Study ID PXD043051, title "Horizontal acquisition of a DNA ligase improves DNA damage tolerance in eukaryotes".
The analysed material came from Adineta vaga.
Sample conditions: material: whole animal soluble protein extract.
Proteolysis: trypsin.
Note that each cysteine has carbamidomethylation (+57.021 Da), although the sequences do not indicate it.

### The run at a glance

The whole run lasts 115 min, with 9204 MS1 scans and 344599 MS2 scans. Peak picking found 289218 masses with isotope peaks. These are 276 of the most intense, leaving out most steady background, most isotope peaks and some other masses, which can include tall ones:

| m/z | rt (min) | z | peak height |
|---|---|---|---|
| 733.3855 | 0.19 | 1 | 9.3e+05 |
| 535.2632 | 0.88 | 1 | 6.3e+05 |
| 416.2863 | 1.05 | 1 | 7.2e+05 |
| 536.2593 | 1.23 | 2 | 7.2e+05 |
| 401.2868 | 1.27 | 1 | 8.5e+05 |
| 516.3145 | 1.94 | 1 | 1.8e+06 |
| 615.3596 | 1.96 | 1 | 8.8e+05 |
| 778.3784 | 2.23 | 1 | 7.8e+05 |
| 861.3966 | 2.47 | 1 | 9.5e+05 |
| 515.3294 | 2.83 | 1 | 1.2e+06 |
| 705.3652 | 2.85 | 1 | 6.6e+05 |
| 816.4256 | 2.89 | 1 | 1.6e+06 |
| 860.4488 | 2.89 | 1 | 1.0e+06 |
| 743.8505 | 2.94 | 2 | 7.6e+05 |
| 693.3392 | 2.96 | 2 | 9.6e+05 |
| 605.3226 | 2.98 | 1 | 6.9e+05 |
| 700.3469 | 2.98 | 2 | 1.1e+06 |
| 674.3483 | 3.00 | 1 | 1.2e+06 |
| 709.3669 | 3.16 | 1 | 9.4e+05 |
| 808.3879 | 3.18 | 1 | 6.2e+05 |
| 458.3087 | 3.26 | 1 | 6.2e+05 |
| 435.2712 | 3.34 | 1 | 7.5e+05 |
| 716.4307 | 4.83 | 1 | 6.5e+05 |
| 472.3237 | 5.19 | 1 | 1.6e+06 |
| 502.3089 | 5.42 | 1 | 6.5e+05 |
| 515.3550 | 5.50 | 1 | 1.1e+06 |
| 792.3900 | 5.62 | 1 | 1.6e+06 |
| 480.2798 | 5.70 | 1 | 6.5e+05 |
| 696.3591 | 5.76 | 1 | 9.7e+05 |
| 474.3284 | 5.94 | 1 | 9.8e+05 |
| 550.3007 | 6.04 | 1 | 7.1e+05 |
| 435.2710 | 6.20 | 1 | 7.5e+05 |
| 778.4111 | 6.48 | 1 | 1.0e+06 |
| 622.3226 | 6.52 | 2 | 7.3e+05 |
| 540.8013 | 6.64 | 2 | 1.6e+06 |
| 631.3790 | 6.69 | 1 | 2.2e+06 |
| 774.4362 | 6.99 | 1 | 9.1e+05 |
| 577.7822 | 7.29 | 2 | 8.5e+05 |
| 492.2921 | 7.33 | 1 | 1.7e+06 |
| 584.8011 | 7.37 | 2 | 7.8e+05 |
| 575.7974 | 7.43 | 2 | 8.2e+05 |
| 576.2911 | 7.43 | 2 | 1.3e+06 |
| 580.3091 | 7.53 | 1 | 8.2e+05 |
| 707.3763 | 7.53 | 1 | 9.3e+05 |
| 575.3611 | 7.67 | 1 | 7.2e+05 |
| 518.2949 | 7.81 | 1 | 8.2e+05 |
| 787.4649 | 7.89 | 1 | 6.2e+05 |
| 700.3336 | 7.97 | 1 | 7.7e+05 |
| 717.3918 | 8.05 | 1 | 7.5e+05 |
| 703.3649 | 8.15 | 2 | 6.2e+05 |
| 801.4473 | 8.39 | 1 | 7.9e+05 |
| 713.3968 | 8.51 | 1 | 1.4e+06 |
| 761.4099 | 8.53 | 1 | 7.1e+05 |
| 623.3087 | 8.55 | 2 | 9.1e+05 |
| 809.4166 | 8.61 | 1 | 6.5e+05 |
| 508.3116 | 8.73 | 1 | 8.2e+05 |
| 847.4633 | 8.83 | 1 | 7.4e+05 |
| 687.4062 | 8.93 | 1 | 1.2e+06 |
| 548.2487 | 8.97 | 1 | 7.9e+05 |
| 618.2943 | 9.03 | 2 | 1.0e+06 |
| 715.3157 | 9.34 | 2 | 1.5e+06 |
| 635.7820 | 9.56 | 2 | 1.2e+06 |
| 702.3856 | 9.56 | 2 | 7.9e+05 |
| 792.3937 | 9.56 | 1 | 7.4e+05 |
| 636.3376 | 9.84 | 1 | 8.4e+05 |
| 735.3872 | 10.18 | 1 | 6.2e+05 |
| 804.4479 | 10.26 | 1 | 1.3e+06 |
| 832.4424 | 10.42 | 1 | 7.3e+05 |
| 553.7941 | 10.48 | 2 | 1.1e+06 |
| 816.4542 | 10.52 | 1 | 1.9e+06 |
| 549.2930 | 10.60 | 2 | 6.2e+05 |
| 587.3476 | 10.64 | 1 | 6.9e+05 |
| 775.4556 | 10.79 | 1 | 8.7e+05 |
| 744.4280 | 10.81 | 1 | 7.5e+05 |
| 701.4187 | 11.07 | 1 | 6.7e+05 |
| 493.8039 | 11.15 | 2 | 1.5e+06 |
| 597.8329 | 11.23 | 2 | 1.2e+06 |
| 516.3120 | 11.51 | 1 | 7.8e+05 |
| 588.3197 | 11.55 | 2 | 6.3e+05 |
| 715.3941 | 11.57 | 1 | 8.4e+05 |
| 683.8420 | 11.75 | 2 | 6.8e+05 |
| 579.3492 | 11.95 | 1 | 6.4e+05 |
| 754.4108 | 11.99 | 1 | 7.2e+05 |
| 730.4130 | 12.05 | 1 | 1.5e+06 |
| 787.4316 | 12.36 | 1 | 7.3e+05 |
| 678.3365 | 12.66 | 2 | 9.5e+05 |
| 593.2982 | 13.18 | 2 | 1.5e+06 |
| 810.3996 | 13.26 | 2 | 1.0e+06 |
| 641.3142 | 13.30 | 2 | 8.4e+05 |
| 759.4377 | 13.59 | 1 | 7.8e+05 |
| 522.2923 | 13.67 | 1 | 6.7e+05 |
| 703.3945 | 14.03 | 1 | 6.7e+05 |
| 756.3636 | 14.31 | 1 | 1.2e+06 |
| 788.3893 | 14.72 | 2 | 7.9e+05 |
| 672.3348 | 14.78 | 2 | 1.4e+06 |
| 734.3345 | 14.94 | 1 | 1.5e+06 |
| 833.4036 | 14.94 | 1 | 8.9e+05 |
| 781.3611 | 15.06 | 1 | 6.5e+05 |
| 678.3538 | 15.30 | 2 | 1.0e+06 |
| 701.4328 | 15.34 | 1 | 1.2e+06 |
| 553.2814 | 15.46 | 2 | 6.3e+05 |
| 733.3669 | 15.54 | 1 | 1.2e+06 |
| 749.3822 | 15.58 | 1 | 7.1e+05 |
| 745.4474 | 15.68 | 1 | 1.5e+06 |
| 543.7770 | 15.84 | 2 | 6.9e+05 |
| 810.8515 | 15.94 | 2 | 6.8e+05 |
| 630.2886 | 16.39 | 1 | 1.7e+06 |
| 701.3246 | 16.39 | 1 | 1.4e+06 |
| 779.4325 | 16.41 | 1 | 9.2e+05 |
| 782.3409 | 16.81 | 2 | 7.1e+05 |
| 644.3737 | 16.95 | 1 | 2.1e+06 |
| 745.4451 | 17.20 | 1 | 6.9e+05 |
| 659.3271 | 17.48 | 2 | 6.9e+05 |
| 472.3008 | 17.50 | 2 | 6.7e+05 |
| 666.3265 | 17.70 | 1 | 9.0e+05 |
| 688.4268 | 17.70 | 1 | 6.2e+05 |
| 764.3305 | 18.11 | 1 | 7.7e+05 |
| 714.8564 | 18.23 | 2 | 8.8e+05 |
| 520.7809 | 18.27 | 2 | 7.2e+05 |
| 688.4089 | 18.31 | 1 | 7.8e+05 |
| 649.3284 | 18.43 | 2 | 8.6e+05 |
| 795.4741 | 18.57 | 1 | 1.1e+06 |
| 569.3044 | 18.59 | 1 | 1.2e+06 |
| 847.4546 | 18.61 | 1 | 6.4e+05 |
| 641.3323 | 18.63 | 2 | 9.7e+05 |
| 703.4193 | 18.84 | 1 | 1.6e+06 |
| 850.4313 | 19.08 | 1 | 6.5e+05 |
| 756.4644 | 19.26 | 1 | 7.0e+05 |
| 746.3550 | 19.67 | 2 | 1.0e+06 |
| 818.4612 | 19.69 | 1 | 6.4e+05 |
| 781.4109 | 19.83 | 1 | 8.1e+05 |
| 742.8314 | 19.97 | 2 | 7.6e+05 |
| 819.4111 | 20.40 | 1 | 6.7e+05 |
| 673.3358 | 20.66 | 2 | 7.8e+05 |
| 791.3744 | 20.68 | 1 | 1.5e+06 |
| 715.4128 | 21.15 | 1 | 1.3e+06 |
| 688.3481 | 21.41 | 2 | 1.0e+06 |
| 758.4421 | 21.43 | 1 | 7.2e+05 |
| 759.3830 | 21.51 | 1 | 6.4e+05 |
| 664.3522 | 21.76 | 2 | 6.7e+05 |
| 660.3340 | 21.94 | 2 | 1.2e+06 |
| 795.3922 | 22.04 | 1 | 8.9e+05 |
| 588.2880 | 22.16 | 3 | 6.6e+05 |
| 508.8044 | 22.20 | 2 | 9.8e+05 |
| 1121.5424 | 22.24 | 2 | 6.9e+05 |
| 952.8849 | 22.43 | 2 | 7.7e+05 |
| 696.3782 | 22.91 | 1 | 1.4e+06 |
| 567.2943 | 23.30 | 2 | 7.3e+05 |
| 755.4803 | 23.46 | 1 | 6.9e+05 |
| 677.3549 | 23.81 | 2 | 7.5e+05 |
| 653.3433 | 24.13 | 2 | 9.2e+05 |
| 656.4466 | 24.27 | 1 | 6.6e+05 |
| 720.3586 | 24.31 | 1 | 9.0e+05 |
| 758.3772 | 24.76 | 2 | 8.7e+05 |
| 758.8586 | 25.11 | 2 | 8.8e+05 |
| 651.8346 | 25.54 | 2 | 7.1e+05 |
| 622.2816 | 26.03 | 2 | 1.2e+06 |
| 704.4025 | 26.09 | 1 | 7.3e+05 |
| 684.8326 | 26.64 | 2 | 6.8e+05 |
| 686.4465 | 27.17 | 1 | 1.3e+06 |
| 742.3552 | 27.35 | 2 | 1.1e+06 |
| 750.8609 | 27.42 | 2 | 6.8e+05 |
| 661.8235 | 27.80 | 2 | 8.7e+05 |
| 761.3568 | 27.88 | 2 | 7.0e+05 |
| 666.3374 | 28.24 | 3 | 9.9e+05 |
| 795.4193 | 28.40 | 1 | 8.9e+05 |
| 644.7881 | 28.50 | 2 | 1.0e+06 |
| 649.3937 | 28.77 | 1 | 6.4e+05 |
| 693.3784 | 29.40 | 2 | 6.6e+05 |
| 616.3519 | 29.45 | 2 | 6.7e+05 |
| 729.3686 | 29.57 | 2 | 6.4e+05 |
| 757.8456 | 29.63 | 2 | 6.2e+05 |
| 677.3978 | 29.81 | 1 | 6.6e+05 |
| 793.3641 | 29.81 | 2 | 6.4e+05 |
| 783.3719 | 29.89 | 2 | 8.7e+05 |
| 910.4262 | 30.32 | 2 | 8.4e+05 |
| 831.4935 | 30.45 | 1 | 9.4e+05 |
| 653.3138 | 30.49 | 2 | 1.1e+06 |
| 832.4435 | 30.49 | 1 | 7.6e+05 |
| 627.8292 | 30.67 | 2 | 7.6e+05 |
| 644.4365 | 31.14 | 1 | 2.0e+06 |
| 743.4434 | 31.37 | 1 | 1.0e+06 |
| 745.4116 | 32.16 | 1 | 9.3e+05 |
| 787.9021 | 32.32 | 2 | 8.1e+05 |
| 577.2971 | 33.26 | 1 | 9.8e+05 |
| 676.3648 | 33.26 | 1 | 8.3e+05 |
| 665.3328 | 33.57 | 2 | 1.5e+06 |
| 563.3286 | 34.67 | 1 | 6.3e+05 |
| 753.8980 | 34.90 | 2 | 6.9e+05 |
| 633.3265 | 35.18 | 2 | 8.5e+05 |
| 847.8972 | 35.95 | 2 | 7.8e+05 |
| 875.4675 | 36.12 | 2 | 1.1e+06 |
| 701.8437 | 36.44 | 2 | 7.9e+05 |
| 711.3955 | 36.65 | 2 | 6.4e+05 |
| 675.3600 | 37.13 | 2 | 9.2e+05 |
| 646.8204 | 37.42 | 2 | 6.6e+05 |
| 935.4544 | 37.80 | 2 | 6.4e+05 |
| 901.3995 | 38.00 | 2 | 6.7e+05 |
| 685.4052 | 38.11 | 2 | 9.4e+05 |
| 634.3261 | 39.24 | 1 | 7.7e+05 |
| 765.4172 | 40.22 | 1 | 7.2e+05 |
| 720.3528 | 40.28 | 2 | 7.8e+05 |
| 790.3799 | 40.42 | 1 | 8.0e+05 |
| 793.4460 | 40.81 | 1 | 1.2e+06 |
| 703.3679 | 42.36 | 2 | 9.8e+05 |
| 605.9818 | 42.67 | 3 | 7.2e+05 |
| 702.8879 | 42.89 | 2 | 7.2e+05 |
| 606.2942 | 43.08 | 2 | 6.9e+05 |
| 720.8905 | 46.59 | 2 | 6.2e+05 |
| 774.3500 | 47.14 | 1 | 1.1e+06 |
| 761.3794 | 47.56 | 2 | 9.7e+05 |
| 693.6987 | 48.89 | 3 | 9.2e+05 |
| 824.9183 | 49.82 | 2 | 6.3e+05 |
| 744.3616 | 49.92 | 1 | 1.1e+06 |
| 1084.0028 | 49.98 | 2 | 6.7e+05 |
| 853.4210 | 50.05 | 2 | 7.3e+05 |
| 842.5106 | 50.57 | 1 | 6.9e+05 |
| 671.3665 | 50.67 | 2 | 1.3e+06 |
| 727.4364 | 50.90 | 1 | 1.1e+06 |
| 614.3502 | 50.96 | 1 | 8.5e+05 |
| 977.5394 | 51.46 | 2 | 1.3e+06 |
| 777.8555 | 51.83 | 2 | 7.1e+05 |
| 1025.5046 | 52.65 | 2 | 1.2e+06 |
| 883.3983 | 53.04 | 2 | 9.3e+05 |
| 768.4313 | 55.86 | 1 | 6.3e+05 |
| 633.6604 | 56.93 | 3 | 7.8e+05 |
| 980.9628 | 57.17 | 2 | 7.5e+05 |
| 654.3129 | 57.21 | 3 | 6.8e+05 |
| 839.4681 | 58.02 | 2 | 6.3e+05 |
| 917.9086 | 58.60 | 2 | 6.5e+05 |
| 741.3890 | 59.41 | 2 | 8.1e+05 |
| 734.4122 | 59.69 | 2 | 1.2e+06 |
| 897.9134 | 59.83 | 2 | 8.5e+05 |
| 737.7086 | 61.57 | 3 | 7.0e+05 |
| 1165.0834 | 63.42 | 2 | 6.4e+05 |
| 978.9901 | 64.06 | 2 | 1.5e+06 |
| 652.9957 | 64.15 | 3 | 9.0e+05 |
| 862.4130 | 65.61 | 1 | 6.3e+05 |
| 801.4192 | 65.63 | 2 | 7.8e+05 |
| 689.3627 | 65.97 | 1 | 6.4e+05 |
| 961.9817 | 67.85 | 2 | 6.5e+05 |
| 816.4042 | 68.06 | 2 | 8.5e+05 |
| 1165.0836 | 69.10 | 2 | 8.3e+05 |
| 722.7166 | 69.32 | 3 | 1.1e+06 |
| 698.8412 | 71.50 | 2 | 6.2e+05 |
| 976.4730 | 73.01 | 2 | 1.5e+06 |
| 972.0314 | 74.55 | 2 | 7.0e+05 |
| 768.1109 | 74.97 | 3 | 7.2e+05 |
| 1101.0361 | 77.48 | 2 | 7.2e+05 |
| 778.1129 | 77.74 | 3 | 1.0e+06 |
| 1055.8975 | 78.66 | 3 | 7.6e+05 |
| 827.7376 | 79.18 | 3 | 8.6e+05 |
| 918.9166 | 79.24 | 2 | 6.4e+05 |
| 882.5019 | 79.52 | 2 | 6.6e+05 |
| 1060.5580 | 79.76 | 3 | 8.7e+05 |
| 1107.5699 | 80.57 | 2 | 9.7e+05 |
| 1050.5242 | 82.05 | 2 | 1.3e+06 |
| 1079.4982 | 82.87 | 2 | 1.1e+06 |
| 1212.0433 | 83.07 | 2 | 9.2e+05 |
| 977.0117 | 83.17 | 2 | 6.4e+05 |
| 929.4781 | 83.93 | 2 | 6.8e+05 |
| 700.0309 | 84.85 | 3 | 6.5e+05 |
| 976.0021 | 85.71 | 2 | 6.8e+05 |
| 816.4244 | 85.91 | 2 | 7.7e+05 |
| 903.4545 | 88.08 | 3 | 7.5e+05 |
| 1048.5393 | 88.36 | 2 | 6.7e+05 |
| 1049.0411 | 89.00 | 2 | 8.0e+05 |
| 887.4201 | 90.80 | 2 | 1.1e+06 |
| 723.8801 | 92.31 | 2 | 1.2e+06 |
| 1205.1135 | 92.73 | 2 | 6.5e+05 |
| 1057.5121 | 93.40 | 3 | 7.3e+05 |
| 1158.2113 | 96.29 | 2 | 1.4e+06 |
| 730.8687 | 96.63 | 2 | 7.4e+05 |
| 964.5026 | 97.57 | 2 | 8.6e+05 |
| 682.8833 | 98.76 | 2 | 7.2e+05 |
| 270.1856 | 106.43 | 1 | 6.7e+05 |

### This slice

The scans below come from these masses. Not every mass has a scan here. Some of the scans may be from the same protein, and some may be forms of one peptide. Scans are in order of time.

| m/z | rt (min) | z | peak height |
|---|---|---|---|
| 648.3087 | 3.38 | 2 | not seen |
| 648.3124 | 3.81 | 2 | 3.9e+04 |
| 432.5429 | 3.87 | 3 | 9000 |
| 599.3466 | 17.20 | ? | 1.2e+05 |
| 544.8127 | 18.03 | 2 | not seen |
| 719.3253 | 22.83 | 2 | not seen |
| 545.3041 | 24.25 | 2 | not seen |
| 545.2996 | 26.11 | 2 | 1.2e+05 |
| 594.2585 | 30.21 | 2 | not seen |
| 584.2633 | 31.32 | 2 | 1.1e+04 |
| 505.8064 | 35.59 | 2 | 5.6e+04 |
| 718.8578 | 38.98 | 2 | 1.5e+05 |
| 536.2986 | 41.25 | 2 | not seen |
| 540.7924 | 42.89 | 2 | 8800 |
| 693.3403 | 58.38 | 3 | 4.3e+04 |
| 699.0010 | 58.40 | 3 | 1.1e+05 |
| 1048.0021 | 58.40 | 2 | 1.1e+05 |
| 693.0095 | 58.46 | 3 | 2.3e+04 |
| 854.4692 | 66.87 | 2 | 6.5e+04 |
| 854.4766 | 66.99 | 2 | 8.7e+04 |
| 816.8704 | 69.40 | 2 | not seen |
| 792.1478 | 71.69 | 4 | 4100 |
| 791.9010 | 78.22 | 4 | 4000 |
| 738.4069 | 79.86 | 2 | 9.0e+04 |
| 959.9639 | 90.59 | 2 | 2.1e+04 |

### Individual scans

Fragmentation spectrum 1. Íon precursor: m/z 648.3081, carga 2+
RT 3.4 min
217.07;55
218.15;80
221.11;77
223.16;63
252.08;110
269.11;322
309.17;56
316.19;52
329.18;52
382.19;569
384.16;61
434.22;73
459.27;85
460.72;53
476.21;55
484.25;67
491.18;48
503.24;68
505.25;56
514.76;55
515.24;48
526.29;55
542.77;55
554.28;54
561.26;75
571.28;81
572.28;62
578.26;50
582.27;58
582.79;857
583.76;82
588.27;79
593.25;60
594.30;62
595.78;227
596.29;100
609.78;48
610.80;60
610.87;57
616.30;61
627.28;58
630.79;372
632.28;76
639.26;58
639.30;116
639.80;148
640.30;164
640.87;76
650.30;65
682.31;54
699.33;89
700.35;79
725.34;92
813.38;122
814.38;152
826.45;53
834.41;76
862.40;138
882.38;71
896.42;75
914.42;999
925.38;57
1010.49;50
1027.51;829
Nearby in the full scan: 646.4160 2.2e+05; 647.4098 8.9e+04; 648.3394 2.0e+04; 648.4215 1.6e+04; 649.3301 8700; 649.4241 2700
First choice: MHLTNQHMQR (very high, 99%)
Protein: Polyadenylate-binding protein (IZO911_LOCUS37954, A0A813X2Z9, Adineta steineri)
Fragment matches:
269.11	b2
329.18	LTN internal
382.19	b3
434.22	y3
505.25	y8-H2O²⁺
561.26	b9²⁺
571.28	y4
582.79	y9²⁺
639.30	precursor-H2O²⁺
639.80	precursor-NH3²⁺
640.30	precursor-NH3²⁺+i
682.31	y5-NH3
699.33	y5
725.34	b6
813.38	y6
834.41	a7
862.40	b7
896.42	y7-H2O
914.42	y7
1010.49	y8-NH3
1027.51	y8

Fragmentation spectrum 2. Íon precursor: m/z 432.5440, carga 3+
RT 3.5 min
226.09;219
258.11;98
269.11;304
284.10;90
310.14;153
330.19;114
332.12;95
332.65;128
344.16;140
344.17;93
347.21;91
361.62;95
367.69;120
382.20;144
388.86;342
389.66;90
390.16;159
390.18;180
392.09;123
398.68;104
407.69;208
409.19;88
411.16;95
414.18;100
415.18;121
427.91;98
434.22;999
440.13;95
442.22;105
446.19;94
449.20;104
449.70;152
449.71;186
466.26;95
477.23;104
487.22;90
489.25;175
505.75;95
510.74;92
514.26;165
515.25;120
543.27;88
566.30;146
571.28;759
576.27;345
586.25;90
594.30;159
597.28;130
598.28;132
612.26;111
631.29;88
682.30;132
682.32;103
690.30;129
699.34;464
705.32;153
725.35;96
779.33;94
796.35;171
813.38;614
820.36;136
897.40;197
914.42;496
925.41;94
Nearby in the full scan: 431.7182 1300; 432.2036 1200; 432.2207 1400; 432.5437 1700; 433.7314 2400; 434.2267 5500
Same neutral mass as scan 1, in a different charge state and at about the same time. The peaks in common include scan 1's b2, b3, b6, y3, y4, y5, y6 and y7.
First choice: MHLTNQHMQR (very high, 99%)
Protein: Polyadenylate-binding protein (IZO911_LOCUS37954, A0A813X2Z9, Adineta steineri)
Fragment matches:
269.11	b2
344.16	TNQ internal
382.20	b3
388.86	y9³⁺
398.68	y6-NH3²⁺
434.22	y3
449.20	y7-NH3²⁺
505.75	y8-NH3²⁺
514.26	y8²⁺
571.28	y4
597.28	b5
682.30	y5-NH3
699.34	y5
725.35	b6
796.35	y6-NH3
813.38	y6
897.40	y7-NH3
914.42	y7

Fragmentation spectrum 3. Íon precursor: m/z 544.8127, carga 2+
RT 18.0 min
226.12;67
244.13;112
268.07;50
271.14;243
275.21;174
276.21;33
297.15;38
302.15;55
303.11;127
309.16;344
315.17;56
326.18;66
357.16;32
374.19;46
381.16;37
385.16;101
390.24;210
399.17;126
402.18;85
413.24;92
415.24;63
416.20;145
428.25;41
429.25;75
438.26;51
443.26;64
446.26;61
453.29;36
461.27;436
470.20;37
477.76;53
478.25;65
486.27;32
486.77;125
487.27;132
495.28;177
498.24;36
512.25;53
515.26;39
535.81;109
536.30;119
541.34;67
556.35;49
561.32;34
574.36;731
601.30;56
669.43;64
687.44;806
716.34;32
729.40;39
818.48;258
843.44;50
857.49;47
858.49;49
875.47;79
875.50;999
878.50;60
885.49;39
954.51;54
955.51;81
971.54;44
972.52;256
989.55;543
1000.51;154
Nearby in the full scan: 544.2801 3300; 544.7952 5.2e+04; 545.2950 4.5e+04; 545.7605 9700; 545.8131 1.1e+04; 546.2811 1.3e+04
First choice: VNGMLLADKK (very high, 99%)
Protein: Polyadenylate-binding protein (IZO911_LOCUS37954, A0A813X2Z9, Adineta steineri)
Fragment matches:
244.13	DK internal
271.14	b3
275.21	y2
302.15	GML internal
303.11	NGM internal
315.17	ADK internal
374.19	a4
385.16	b4-NH3
390.24	y3
402.18	b4
413.24	LLAD internal
415.24	GMLL internal
416.20	NGML internal
428.25	LADK internal
429.25	y8-H2O²⁺
438.26	y8²⁺
443.26	y4-H2O
461.27	y4
486.27	y9-H2O²⁺
486.77	y9-NH3²⁺
487.27	a5
495.28	y9²⁺
498.24	b5-NH3
515.26	b5
535.81	precursor-H2O²⁺
536.30	precursor-NH3²⁺
556.35	y5-H2O
574.36	y5
669.43	y6-H2O
687.44	y6
818.48	y7
857.49	y8-H2O
858.49	y8-H2O+i
875.50	y8
971.54	y9-H2O
972.52	y9-NH3
989.55	y9

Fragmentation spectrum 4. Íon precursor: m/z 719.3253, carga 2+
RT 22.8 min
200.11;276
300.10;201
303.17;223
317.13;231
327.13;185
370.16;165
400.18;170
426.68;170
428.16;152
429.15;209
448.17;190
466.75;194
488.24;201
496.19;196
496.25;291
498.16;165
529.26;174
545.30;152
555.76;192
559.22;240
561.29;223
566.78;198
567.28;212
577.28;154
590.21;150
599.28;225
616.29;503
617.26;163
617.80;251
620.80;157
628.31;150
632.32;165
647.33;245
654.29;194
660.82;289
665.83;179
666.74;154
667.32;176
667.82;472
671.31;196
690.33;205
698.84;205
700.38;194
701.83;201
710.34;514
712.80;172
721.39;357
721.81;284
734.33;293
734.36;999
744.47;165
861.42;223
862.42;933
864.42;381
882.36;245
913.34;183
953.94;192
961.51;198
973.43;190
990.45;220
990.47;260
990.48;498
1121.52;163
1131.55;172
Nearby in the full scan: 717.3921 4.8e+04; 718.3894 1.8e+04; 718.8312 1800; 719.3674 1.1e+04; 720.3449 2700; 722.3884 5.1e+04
First choice: GMQMQQSAMAAQR (very high, 99%)
Protein: Polyadenylate-binding protein (IZO911_LOCUS37954, A0A813X2Z9, Adineta steineri)
Fragment matches:
300.10	b3-NH3
317.13	b3
448.17	b4
616.29	y11-H2O²⁺
647.33	y6
734.36	y7
862.42	y8
990.48	y9
1121.52	y10

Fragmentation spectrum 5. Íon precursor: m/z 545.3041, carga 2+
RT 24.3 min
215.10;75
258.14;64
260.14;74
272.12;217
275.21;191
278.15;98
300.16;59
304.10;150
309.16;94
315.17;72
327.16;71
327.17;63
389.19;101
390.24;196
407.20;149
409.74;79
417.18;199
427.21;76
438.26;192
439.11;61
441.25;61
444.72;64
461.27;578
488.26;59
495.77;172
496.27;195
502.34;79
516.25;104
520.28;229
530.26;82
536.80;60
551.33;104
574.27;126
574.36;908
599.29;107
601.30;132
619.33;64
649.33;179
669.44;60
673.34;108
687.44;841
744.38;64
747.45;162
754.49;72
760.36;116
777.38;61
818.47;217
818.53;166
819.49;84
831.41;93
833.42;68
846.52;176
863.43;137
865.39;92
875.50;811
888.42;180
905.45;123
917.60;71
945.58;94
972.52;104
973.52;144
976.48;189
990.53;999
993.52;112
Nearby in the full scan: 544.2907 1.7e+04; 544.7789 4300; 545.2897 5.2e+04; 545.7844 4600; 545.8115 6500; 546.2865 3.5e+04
Relative to scan 3, this peptide measures about 0.98 Da heavier. The peaks in common include that scan's y2, y3, y4, y5, y6, y7, y8 and y8²⁺. Shifted by that mass, divided by the ion's charge: scan 3's b3 to 272.12, b5 to 516.25, y9 to 990.53, y9²⁺ to 495.77.
First choice: VN(+0.98)GMLLADKK (very high, 99%)
Protein: Polyadenylate-binding protein (IZO911_LOCUS37954, A0A813X2Z9, Adineta steineri)
Fragment matches:
215.10	b2
272.12	b3
275.21	y2
304.10	N(+0.98)GM internal
315.17	ADK internal
390.24	y3
417.18	N(+0.98)GML internal
438.26	y8²⁺
461.27	y4
488.26	a5
495.77	y9²⁺
496.27	y9²⁺+i
516.25	b5
574.36	y5
669.44	y6-H2O
687.44	y6
818.47	y7
875.50	y8
972.52	y9-H2O
990.53	y9

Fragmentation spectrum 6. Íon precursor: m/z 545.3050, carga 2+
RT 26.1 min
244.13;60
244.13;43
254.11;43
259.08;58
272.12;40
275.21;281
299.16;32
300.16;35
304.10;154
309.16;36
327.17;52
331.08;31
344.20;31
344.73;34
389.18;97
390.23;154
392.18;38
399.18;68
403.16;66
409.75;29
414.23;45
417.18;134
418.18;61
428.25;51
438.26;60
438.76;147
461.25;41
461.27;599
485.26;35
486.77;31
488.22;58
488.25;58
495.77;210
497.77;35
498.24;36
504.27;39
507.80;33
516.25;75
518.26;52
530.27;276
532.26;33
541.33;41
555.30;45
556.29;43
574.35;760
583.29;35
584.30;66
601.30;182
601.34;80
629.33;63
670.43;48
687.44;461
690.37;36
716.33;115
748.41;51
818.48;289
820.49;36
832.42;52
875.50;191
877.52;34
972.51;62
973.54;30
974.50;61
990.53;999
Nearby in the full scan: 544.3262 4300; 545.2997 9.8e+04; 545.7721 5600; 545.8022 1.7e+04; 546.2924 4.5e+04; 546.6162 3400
Same precursor as scan 5, but 2 min later. Recurring here: scan 5's y4, y5, y6, y7, y8, y8²⁺, y9 and y9²⁺.
First choice: VN(+0.98)GMLLADKK (very high, 99%)
Protein: Polyadenylate-binding protein (IZO911_LOCUS37954, A0A813X2Z9, Adineta steineri)
Fragment matches:
244.13	a3
254.11	b3-H2O
272.12	b3
275.21	y2
300.16	LAD internal
304.10	N(+0.98)GM internal
390.23	y3
403.16	b4
409.75	y7²⁺
417.18	N(+0.98)GML internal
428.25	LADK internal
438.26	y8²⁺
461.27	y4
495.77	y9²⁺
498.24	b5-H2O
516.25	b5
574.35	y5
601.34	a6
629.33	b6
687.44	y6
818.48	y7
875.50	y8
972.51	y9-H2O
990.53	y9

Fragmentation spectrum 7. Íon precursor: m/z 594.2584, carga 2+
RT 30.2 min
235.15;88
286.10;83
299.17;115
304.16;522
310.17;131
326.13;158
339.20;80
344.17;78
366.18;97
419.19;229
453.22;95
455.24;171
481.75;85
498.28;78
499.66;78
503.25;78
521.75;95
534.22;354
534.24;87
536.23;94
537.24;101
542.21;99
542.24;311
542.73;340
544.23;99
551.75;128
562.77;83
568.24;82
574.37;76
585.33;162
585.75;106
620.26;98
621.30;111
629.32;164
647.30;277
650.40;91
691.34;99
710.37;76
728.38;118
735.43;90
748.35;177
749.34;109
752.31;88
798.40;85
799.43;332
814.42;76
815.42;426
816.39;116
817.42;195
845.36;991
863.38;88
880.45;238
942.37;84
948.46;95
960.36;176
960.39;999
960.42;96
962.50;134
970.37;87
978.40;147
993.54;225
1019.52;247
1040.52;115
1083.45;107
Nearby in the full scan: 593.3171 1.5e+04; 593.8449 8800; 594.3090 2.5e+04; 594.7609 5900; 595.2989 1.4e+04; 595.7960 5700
First choice: no peptide assigned

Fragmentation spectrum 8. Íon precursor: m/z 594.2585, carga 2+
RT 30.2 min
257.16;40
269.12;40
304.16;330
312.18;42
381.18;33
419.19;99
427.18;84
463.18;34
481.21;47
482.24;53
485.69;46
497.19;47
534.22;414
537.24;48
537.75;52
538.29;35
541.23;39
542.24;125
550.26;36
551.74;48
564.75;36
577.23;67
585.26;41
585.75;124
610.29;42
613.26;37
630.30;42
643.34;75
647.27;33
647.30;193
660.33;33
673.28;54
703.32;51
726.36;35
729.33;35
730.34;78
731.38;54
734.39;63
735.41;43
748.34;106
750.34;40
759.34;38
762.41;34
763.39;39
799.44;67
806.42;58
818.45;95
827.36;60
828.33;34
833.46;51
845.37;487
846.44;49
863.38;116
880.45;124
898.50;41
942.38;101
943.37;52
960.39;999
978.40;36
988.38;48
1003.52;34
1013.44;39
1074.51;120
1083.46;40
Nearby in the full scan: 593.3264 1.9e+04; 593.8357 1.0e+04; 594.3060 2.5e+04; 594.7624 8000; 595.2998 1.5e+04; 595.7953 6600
First choice: NLDD(-18.01)TIDDER (low, 45%) / NLDDT(-18.01)IDDER (low, 45%)
These differ only in where the modification sits.
Protein: Polyadenylate-binding protein (IZO911_LOCUS37954, A0A813X2Z9, Adineta steineri)
Fragment matches, assuming the first:
304.16	y2
419.19	y3
427.18	LDD(-18.01)T internal
534.22	y4
537.24	y9²⁺
537.75	y9²⁺+i
541.23	b5
585.26	precursor-H2O²⁺
585.75	precursor-NH3²⁺
647.30	y5
730.34	y6-H2O
748.34	y6
827.36	y7-H2O
828.33	y7-NH3
845.37	y7
942.38	y8-H2O
943.37	y8-NH3
960.39	y8

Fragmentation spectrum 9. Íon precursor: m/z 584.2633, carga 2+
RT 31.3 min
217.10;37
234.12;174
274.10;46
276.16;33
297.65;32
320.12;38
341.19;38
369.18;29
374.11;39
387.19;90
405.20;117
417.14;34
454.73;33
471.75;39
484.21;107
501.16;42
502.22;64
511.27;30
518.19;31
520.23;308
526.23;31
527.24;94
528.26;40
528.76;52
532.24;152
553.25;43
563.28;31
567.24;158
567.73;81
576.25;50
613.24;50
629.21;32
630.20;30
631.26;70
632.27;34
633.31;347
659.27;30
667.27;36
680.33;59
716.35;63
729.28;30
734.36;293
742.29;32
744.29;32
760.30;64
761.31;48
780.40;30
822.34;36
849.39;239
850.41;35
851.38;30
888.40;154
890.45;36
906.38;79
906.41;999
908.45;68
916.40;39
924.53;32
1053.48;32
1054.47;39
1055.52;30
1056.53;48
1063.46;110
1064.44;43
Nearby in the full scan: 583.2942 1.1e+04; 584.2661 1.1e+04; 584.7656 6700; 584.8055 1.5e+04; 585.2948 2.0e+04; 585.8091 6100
First choice: NFGDTLDEEK (very high, 99%)
Protein: Polyadenylate-binding protein (IZO911_LOCUS37954, A0A813X2Z9, Adineta steineri)
Fragment matches:
234.12	a2
274.10	GDT internal
276.16	y2
320.12	FGD internal
387.19	y3-H2O
405.20	y3
417.14	b4-NH3
502.22	y4-H2O
518.19	b5-NH3
520.23	y4
527.24	y9²⁺
633.31	y5
716.35	y6-H2O
734.36	y6
849.39	y7
888.40	y8-H2O
906.41	y8
1053.48	y9
1054.47	y9+i

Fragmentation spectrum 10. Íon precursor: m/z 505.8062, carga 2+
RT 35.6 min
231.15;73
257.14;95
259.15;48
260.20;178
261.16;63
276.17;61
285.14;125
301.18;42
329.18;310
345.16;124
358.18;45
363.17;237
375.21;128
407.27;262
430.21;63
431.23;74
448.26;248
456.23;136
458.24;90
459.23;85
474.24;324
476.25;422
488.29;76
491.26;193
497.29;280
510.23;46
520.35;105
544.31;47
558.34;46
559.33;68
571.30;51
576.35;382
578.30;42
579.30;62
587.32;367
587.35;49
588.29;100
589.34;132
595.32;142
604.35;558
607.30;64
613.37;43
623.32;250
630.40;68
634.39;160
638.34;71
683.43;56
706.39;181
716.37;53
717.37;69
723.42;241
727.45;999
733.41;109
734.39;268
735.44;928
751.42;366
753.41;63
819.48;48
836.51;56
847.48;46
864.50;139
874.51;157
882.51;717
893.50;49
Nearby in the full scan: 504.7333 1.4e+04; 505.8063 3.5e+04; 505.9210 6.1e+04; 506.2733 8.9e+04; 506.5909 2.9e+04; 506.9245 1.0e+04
First choice: KFTNIFIK (very high, 98%)
Protein: Polyadenylate-binding protein (IZO911_LOCUS37954, A0A813X2Z9, Adineta steineri)
Fragment matches:
259.15	b2-NH3
260.20	y2
261.16	IF internal
276.17	b2
345.16	FTN-H2O internal
363.17	FTN internal
407.27	y3
474.24	b4-NH3
476.25	FTNI internal
488.29	NIFI internal
491.26	b4
497.29	precursor-NH3²⁺
520.35	y4
576.35	a5
587.32	b5-NH3
604.35	b5
634.39	y5
723.42	a6
733.41	b6-H2O
734.39	b6-NH3
735.44	y6
751.42	b6
836.51	a7
847.48	b7-NH3
864.50	b7
882.51	y7

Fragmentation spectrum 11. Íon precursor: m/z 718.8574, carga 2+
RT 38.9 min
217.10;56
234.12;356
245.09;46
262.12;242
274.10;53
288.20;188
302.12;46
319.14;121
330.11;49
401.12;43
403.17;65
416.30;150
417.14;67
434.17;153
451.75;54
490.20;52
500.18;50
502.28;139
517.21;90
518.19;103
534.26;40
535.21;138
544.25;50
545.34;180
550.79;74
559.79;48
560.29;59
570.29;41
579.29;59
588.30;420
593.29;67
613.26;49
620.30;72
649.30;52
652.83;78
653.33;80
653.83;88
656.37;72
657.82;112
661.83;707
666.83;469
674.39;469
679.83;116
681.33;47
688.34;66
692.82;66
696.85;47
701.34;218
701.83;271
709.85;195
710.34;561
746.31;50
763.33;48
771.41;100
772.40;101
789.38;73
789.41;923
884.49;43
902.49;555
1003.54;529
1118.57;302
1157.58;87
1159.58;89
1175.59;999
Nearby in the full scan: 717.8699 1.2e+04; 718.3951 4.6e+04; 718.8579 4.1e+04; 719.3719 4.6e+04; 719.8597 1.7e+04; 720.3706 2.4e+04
Relative to scan 9, the neutral mass is about 269.19 Da heavier. Moved by the same mass: scan 9's y2 to 545.34 (y4 here), y3 to 674.39 (y5 here), y4 to 789.41 (y6 here), y5 to 902.49 (y7 here), y6 to 1003.54 (y8 here).
First choice: NFGDTLDEEKLR (very high, 99%)
Protein: Polyadenylate-binding protein (IZO911_LOCUS37954, A0A813X2Z9, Adineta steineri)
Fragment matches:
234.12	a2
245.09	b2-NH3
262.12	b2
274.10	GDT internal
288.20	y2
302.12	b3-NH3
319.14	b3
416.30	y3
417.14	b4-NH3
434.17	b4
451.75	y7²⁺
502.28	y8²⁺
517.21	b5-H2O
518.19	b5-NH3
535.21	b5
545.34	y4
550.79	y9-H2O²⁺
559.79	y9²⁺
560.29	y9²⁺+i
579.29	y10-H2O²⁺
588.30	y10²⁺
652.83	y11-H2O²⁺
653.33	y11-H2O²⁺+i
653.83	y11-H2O²⁺+2i
656.37	y5-H2O
661.83	y11²⁺
674.39	y5
709.85	precursor-H2O²⁺
710.34	precursor-NH3²⁺
763.33	b7
771.41	y6-H2O
789.41	y6
884.49	y7-H2O
902.49	y7
1003.54	y8
1118.57	y9
1157.58	y10-H2O
1175.59	y10

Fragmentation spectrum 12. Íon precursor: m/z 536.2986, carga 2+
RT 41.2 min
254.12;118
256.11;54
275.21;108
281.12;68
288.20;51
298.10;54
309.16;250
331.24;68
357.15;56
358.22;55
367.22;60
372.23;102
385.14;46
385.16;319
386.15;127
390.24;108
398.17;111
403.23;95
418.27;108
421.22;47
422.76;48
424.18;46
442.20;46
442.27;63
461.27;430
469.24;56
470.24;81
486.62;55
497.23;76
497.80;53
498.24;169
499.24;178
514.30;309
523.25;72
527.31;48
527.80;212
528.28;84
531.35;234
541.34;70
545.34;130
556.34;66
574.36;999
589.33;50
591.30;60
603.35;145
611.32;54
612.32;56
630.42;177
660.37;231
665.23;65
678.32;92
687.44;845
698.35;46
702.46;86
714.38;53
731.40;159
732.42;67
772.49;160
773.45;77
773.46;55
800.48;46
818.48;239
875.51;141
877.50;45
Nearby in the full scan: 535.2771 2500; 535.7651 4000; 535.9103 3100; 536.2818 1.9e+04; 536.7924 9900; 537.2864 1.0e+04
Compared with scan 3, this peptide measures about 17.03 Da lighter. The peaks in common include scan 3's y2, y3, y4, y5, y6, y7 and y8. Shifted by that mass: that scan's b3 to 254.12, b4 to 385.16, b5 to 498.24.
First choice: VN(-17.03)GMLLADKK (moderate, 75%)
Protein: Polyadenylate-binding protein (IZO911_LOCUS37954, A0A813X2Z9, Adineta steineri), if the peptide is right
Fragment matches:
254.12	b3
275.21	y2
358.22	MLL internal
372.23	y3-H2O
385.16	b4
390.24	y3
461.27	y4
498.24	b5
556.34	y5-H2O
574.36	y5
611.32	b6
687.44	y6
800.48	y7-H2O
818.48	y7
875.51	y8

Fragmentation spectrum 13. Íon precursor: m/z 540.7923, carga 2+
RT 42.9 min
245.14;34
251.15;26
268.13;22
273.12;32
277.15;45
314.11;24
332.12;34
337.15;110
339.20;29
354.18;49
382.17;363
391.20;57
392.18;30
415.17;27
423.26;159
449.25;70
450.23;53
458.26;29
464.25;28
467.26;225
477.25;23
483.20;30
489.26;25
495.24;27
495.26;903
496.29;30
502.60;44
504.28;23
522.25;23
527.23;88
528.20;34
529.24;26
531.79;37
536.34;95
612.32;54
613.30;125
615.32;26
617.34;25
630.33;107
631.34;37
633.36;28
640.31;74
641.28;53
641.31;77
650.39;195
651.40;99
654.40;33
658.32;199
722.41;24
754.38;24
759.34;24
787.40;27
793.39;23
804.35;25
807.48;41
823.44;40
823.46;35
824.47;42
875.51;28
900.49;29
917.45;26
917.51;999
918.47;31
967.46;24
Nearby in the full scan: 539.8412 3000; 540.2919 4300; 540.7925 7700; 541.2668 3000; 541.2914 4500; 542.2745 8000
First choice: YQ(-17.03)GVNLYIK (moderate, 65%)
Protein: Polyadenylate-binding protein (IZO911_LOCUS37954, A0A813X2Z9, Adineta steineri), if the peptide is right
Fragment matches:
268.13	Q(-17.03)GV internal
314.11	b3-H2O
332.12	b3
382.17	Q(-17.03)GVN internal
391.20	NLY internal
423.26	y3
504.28	NLYI internal
531.79	precursor-H2O²⁺
536.34	y4
630.33	a6
633.36	y5-NH3
640.31	b6-H2O
650.39	y5
658.32	b6
804.35	b7-NH3
917.45	b8-NH3
917.51	y8

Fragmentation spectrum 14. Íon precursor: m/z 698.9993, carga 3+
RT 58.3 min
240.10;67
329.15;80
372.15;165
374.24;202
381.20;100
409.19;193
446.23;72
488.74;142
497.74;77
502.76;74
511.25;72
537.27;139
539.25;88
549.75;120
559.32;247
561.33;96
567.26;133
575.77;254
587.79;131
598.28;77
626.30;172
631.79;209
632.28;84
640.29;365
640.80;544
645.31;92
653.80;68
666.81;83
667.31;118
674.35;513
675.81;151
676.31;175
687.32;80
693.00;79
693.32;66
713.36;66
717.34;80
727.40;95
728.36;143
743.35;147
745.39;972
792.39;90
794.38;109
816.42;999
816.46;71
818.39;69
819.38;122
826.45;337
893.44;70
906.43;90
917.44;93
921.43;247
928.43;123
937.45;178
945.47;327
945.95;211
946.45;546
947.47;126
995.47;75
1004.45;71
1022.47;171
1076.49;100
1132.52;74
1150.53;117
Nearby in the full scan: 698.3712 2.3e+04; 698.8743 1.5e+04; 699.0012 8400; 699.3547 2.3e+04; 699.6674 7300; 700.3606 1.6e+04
First choice: GFGFVHFETQEAADNAINK (very high, 99%)
Protein: Polyadenylate-binding protein (IZO911_LOCUS37954, A0A813X2Z9, Adineta steineri)
Fragment matches:
329.15	QEA internal
372.15	AADN internal
374.24	y3
381.20	a4
409.19	b4
537.27	y10²⁺
559.32	y5
567.26	b10-NH3²⁺
575.77	b10²⁺
587.79	y11²⁺
631.79	b11-NH3²⁺
640.29	b11²⁺
640.80	b11²⁺+i
645.31	b6
666.81	b12-H2O²⁺
667.31	b12-NH3²⁺
674.35	y6
675.81	b12²⁺
676.31	b12²⁺+i
693.00	precursor-H2O³⁺
693.32	precursor-NH3³⁺
717.34	y13-NH3²⁺
728.36	y7-NH3
745.39	y7
792.39	b7
794.38	y14²⁺
816.42	y8
917.44	y16²⁺
921.43	b8
928.43	y9-NH3
937.45	y17-NH3²⁺
945.47	y9
945.95	y17²⁺
1004.45	b9-H2O
1022.47	b9
1132.52	b10-H2O
1150.53	b10

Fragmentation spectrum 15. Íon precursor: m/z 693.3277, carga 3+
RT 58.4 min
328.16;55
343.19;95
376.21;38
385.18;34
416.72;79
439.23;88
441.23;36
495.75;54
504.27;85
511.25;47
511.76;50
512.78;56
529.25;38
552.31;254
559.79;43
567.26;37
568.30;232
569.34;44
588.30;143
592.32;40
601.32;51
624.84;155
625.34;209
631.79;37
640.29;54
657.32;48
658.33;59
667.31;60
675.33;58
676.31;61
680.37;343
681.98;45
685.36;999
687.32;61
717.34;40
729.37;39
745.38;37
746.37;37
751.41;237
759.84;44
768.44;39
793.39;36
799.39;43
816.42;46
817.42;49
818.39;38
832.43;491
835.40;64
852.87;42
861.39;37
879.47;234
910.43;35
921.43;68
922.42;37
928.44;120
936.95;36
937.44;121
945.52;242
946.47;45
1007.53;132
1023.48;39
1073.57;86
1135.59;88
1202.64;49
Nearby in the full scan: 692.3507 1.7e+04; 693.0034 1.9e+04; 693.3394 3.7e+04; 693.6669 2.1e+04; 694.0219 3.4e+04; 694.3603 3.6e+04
First choice: GFGFVHFETQEAADNAIN(-17.03)K (very low, 20%) / GFGFVHFETQEAADN(-17.03)AINK (very low, 15%)
These differ only in where the modification sits.
Protein: Polyadenylate-binding protein (IZO911_LOCUS37954, A0A813X2Z9, Adineta steineri), if the peptide is right
Fragment matches, assuming the first:
567.26	b10-NH3²⁺
631.79	b11-NH3²⁺
640.29	b11²⁺
657.32	y6
687.32	precursor-H2O³⁺
717.34	y13²⁺
759.84	b14-H2O²⁺
799.39	y8
835.40	y15²⁺
852.87	b16-NH3²⁺
861.39	b16²⁺
910.43	y9-H2O
921.43	b8
928.44	y9
937.44	y17²⁺

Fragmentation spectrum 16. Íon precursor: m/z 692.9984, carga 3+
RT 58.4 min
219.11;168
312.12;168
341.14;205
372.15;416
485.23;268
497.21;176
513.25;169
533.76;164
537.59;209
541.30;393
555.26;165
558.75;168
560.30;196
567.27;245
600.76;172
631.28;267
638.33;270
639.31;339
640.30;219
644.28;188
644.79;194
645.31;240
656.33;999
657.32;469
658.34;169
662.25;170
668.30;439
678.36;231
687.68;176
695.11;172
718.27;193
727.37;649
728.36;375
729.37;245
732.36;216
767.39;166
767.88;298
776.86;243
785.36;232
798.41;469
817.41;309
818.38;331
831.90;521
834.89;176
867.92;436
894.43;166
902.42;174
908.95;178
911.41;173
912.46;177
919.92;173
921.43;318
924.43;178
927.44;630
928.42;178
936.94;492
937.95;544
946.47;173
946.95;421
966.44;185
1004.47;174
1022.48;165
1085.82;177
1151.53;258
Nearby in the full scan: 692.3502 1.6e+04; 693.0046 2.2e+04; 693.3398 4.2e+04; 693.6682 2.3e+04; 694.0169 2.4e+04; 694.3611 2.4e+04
First choice: GFGFVHFETQEAAD(-18.01)NAINK (very low, 25%)
Protein: Polyadenylate-binding protein (IZO911_LOCUS37954, A0A813X2Z9, Adineta steineri), if the peptide is right
Fragment matches:
513.25	VHFE internal
567.27	b10-NH3²⁺
631.28	b11-H2O²⁺
638.33	y6-H2O
639.31	y6-NH3
640.30	b11²⁺
645.31	b6
656.33	y6
727.37	y7
776.86	y14-NH3²⁺
785.36	y14²⁺
798.41	y8
834.89	y15²⁺
921.43	b8
927.44	y9
928.42	y17-NH3²⁺
936.94	y17²⁺
1004.47	b9-H2O
1022.48	b9

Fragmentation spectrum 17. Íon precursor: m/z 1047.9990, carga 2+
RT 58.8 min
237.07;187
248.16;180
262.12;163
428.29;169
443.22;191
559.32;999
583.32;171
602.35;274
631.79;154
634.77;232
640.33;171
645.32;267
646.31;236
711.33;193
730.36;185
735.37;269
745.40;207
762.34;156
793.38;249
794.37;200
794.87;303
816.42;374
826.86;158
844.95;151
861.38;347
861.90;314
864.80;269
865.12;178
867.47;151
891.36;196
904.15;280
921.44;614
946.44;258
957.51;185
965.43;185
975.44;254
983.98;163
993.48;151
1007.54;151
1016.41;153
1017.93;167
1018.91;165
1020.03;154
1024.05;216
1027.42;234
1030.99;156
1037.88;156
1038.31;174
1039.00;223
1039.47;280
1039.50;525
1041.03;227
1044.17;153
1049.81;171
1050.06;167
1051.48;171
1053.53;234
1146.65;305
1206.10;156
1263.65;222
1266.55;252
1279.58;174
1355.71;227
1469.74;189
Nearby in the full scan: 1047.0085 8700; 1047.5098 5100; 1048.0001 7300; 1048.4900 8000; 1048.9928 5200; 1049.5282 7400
The same neutral mass as scan 14, at another charge and at about the same time. The peaks in common include that scan's b6, b8, y5, y7, y8 and y14²⁺.
First choice: GFGFVHFETQEAADNAINK (very high, 99%)
Protein: Polyadenylate-binding protein (IZO911_LOCUS37954, A0A813X2Z9, Adineta steineri)
Fragment matches:
262.12	b3
559.32	y5
631.79	b11-NH3²⁺
645.32	b6
711.33	b13²⁺
745.40	y7
794.37	y14²⁺
794.87	y14²⁺+i
816.42	y8
861.38	b16²⁺
921.44	b8
1039.00	precursor-H2O²⁺
1039.50	precursor-NH3²⁺
1279.58	b11

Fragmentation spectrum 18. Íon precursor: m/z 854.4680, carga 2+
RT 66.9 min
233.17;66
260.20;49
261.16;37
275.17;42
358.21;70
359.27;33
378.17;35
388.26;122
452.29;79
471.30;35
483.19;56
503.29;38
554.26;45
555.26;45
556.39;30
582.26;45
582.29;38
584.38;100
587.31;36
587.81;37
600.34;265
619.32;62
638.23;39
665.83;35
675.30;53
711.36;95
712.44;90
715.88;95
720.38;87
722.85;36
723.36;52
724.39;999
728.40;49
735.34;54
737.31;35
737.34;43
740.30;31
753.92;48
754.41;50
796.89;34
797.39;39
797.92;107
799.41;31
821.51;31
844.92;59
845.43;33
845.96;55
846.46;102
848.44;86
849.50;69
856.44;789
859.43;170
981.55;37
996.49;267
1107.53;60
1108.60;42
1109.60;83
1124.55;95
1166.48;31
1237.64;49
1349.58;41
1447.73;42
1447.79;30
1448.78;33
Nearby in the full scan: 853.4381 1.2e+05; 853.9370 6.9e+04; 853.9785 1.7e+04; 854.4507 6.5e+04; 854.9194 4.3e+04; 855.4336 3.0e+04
First choice: LFPLIQHMQPDLAGK (very high, 99%)
Protein: Polyadenylate-binding protein (IZO911_LOCUS37954, A0A813X2Z9, Adineta steineri)
Fragment matches:
233.17	a2
261.16	b2
275.17	y3
358.21	b3
388.26	y4
452.29	PLIQ internal
471.30	b4
503.29	y5
554.26	y10-NH3²⁺
556.39	a5
584.38	b5
600.34	y6
619.32	y11²⁺
711.36	y7-NH3
712.44	b6
715.88	y13-NH3²⁺
724.39	y13²⁺
728.40	y7
797.92	y14²⁺
821.51	a7
845.96	precursor-NH3²⁺
846.46	precursor-NH3²⁺+i
849.50	b7
859.43	y8
996.49	y9
1107.53	y10-NH3
1108.60	b9
1124.55	y10
1237.64	y11
1447.79	y13

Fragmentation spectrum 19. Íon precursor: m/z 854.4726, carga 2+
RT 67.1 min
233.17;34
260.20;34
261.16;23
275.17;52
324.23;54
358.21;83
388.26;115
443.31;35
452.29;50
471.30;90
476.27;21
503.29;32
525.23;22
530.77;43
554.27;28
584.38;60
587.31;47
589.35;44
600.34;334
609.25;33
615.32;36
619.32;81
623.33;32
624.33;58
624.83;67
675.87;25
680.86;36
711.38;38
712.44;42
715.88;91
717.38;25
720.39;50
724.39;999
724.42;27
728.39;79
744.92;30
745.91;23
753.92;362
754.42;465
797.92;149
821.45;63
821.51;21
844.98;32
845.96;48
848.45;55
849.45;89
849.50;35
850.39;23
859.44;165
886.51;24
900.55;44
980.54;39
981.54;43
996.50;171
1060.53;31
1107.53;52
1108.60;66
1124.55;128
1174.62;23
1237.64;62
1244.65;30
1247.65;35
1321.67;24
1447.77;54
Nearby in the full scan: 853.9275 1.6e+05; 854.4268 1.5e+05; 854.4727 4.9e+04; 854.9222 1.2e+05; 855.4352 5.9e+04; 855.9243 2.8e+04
The same precursor as scan 18 and at about the same time. Shared peaks include that scan's y8, y9, y10, y11, y11²⁺, y13, y13²⁺ and y14²⁺.
First choice: LFPLIQHMQPDLAGK (very high, 99%)
Protein: Polyadenylate-binding protein (IZO911_LOCUS37954, A0A813X2Z9, Adineta steineri)
Fragment matches:
233.17	a2
261.16	b2
275.17	y3
324.23	PLI internal
358.21	b3
388.26	y4
443.31	a4
452.29	PLIQ internal
471.30	b4
503.29	y5
525.23	QHMQ internal
554.27	y10-NH3²⁺
584.38	b5
589.35	PLIQH internal
600.34	y6
619.32	y11²⁺
675.87	y12²⁺
711.38	y7-NH3
712.44	b6
715.88	y13-NH3²⁺
717.38	b12²⁺
720.39	PLIQHM internal
724.39	y13²⁺
728.39	y7
797.92	y14²⁺
821.51	a7
845.96	precursor-NH3²⁺
849.50	b7
859.44	y8
980.54	b8
981.54	b8+i
996.50	y9
1107.53	y10-NH3
1108.60	b9
1124.55	y10
1237.64	y11
1447.77	y13

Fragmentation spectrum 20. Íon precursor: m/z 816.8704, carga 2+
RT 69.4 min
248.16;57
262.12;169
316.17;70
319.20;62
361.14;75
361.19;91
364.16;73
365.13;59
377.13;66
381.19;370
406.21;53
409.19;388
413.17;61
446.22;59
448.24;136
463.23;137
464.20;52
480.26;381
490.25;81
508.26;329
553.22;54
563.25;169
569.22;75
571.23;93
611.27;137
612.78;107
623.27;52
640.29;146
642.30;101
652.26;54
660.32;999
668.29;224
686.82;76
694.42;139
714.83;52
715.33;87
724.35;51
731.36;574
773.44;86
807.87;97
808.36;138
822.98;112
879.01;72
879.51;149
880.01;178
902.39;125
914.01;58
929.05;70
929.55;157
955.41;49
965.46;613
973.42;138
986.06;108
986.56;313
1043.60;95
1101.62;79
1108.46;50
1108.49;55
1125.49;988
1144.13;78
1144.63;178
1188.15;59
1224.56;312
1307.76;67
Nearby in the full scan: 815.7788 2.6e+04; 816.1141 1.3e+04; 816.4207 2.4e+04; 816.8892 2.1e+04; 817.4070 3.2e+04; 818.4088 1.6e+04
First choice: GFGFVCFSAPDEATK (very high, 99%)
Protein: Polyadenylate-binding protein (IZO911_LOCUS37954, A0A813X2Z9, Adineta steineri)
Fragment matches:
248.16	y2
262.12	b3
319.20	y3
381.19	a4
409.19	b4
413.17	APDE internal
448.24	y4
480.26	a5
490.25	b5-H2O
508.26	b5
563.25	y10²⁺
612.78	y11²⁺
640.29	a6
660.32	y6
668.29	b6
714.83	y13²⁺
715.33	y13²⁺+i
731.36	y7
807.87	precursor-H2O²⁺
808.36	precursor-NH3²⁺
902.39	b8
955.41	b9-H2O
965.46	y9
973.42	b9
1108.46	y10-NH3
1125.49	y10
1224.56	y11

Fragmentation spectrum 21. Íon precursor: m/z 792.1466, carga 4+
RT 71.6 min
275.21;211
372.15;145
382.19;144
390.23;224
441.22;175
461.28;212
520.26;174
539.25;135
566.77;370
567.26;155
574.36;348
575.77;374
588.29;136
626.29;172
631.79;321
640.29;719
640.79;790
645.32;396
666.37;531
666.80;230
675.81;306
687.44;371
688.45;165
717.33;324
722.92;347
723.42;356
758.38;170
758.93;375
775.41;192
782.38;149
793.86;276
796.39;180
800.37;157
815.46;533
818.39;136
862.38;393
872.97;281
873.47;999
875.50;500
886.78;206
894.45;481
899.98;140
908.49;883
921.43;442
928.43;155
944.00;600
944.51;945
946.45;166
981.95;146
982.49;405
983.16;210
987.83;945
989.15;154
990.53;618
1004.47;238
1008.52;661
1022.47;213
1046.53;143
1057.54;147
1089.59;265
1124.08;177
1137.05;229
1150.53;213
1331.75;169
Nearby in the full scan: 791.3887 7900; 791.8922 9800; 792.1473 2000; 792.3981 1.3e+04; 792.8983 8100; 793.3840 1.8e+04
Compared with scan 6, this peptide measures about 2075.96 Da heavier. Shared peaks include that scan's y2, y3, y4, y5, y6, y8 and y9.
First choice: GFGFVHFETQEAADNAINKVN(+0.98)GMLLADKK (very high, 99%)
Protein: Polyadenylate-binding protein (IZO911_LOCUS37954, A0A813X2Z9, Adineta steineri)
Fragment matches:
275.21	y2
372.15	AADN internal
390.23	y3
441.22	GFVH internal
461.28	y4
566.77	b10-H2O²⁺
567.26	b10-NH3²⁺
574.36	y5
575.77	b10²⁺
631.79	b11-NH3²⁺
640.29	b11²⁺
640.79	b11²⁺+i
645.32	b6
666.37	y12²⁺
666.80	b12-H2O²⁺
675.81	b12²⁺
687.44	y6
722.92	y13²⁺
723.42	y13²⁺+i
815.46	y15²⁺
872.97	y16²⁺
875.50	y8
886.78	y24³⁺
899.98	y17-NH3²⁺
908.49	y17²⁺
921.43	b8
944.00	y18²⁺
944.51	y18²⁺+i
987.83	y27³⁺
990.53	y9
1004.47	b9-H2O
1008.52	y19²⁺
1022.47	b9
1089.59	y10
1137.05	b21-H2O²⁺
1150.53	b10
1331.75	y12

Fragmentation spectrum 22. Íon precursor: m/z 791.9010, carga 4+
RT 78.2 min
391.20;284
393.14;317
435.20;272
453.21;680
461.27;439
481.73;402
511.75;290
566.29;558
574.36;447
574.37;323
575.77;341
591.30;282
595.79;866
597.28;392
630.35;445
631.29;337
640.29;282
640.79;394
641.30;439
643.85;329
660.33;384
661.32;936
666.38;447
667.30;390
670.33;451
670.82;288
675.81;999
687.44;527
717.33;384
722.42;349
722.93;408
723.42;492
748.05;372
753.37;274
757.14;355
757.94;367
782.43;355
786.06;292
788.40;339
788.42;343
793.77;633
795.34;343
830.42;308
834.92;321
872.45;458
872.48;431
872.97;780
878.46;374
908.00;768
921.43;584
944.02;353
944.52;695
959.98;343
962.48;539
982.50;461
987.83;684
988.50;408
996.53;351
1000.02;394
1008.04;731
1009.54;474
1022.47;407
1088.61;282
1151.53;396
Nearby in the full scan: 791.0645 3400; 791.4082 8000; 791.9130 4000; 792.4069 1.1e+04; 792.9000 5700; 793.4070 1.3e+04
Relative to scan 21, this peptide measures about 0.98 Da lighter. The peaks in common include that scan's b8, b9, b10²⁺, b11²⁺, b12²⁺, y4, y5 and y6. Moved by the same mass, divided by the ion's charge: that scan's y10 to 1088.61, y13²⁺ to 722.42, y16²⁺ to 872.48, y17²⁺ to 908.00, y19²⁺ to 1008.04.
First choice: GFGFVHFETQEAADNAINKVNGMLLADKK (high, 90%)
Protein: Polyadenylate-binding protein (IZO911_LOCUS37954, A0A813X2Z9, Adineta steineri)
Fragment matches:
461.27	y4
574.36	y5
575.77	b10²⁺
631.29	b11-H2O²⁺
640.29	b11²⁺
640.79	b11²⁺+i
667.30	b12-NH3²⁺
675.81	b12²⁺
687.44	y6
722.42	y13²⁺
722.93	y13²⁺+i
723.42	y13²⁺+2i
757.94	y14²⁺
872.48	y16²⁺
872.97	y16²⁺+i
908.00	y17²⁺
921.43	b8
1008.04	y19²⁺
1022.47	b9
1088.61	y10

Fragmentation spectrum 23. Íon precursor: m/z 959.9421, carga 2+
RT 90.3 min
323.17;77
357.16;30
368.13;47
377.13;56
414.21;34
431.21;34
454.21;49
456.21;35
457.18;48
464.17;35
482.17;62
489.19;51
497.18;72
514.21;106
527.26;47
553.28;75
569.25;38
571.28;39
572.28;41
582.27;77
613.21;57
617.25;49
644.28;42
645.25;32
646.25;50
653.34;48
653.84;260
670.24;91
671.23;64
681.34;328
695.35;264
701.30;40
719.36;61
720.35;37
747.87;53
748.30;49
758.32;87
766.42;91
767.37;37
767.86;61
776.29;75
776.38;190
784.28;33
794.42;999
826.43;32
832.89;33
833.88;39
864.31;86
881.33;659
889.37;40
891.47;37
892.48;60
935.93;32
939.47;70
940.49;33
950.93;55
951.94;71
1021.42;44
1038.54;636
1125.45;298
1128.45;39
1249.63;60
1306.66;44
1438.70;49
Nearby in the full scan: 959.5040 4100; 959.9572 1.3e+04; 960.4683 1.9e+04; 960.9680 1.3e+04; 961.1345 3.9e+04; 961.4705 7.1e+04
First choice: VPPQMQLPFPNGMGGMMS (very high, 99%)
Protein: Polyadenylate-binding protein (IZO911_LOCUS37954, A0A813X2Z9, Adineta steineri)
Fragment matches:
323.17	PPQ internal
357.16	PQM internal
368.13	y3
377.13	MGGM internal
454.21	PPQM internal
457.18	PNGMG internal
464.17	y5-H2O
482.17	y5
514.21	PNGMGG internal
553.28	b5
582.27	PPQMQ internal
613.21	y6
644.28	PFPNGM internal
653.34	a6
670.24	y7
681.34	b6
695.35	PPQMQL internal
766.42	a7
784.28	y8
794.42	b7
864.31	y9-NH3
881.33	y9
891.47	b8
950.93	precursor-H2O²⁺
1038.54	b9
1125.45	y11
1249.63	b11
1306.66	b12

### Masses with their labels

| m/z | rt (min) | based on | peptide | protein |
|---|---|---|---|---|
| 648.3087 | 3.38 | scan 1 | MHLTNQHMQR | Polyadenylate-binding protein (A0A813X2Z9) |
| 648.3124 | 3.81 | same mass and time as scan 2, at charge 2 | MHLTNQHMQR | Polyadenylate-binding protein (A0A813X2Z9) |
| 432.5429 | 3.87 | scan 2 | MHLTNQHMQR | Polyadenylate-binding protein (A0A813X2Z9) |
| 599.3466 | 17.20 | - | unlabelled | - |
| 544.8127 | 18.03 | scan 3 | VNGMLLADKK | Polyadenylate-binding protein (A0A813X2Z9) |
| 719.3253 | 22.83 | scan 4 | GMQMQQSAMAAQR | Polyadenylate-binding protein (A0A813X2Z9) |
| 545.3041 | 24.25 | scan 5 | VN(+0.98)GMLLADKK | Polyadenylate-binding protein (A0A813X2Z9) |
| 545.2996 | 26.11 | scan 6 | VN(+0.98)GMLLADKK | Polyadenylate-binding protein (A0A813X2Z9) |
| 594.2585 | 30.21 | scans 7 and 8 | NLDD(-18.01)TIDDER (site uncertain) | Polyadenylate-binding protein (A0A813X2Z9) |
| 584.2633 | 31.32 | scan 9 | NFGDTLDEEK | Polyadenylate-binding protein (A0A813X2Z9) |
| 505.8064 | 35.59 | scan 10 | KFTNIFIK | Polyadenylate-binding protein (A0A813X2Z9) |
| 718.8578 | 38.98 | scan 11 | NFGDTLDEEKLR | Polyadenylate-binding protein (A0A813X2Z9) |
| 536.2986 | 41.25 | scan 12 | VN(-17.03)GMLLADKK (uncertain) | Polyadenylate-binding protein (A0A813X2Z9), if the peptide is right |
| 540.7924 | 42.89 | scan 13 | YQ(-17.03)GVNLYIK (uncertain) | Polyadenylate-binding protein (A0A813X2Z9), if the peptide is right |
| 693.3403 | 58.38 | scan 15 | GFGFVHFETQEAADNAIN(-17.03)K (only a guess) | Polyadenylate-binding protein (A0A813X2Z9), if the peptide is right |
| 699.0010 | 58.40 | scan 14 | GFGFVHFETQEAADNAINK | Polyadenylate-binding protein (A0A813X2Z9) |
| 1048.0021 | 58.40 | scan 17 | GFGFVHFETQEAADNAINK | Polyadenylate-binding protein (A0A813X2Z9) |
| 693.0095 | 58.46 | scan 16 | GFGFVHFETQEAAD(-18.01)NAINK (only a guess) | Polyadenylate-binding protein (A0A813X2Z9), if the peptide is right |
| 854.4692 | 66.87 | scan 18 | LFPLIQHMQPDLAGK | Polyadenylate-binding protein (A0A813X2Z9) |
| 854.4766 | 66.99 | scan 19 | LFPLIQHMQPDLAGK | Polyadenylate-binding protein (A0A813X2Z9) |
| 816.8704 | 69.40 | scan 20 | GFGFVCFSAPDEATK | Polyadenylate-binding protein (A0A813X2Z9) |
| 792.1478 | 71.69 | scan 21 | GFGFVHFETQEAADNAINKVN(+0.98)GMLLADKK | Polyadenylate-binding protein (A0A813X2Z9) |
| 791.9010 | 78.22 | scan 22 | GFGFVHFETQEAADNAINKVNGMLLADKK | Polyadenylate-binding protein (A0A813X2Z9) |
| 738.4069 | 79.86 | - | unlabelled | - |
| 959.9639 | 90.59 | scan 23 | VPPQMQLPFPNGMGGMMS | Polyadenylate-binding protein (A0A813X2Z9) |

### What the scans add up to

- Scans 1, 2, 3, 4, 5, 6, 8, 9, 10, 11, 14, 17, 18, 19, 20, 21, 22 and 23: 12 peptides of Polyadenylate-binding protein (IZO911_LOCUS37954, A0A813X2Z9, Adineta steineri). These scans cover residues 145-173, 193-212, 304-313, 338-352, 380-389, 395-412, 461-473 and 567-581 of its 636 residues. Scans 12, 13, 15 and 16 may belong here too.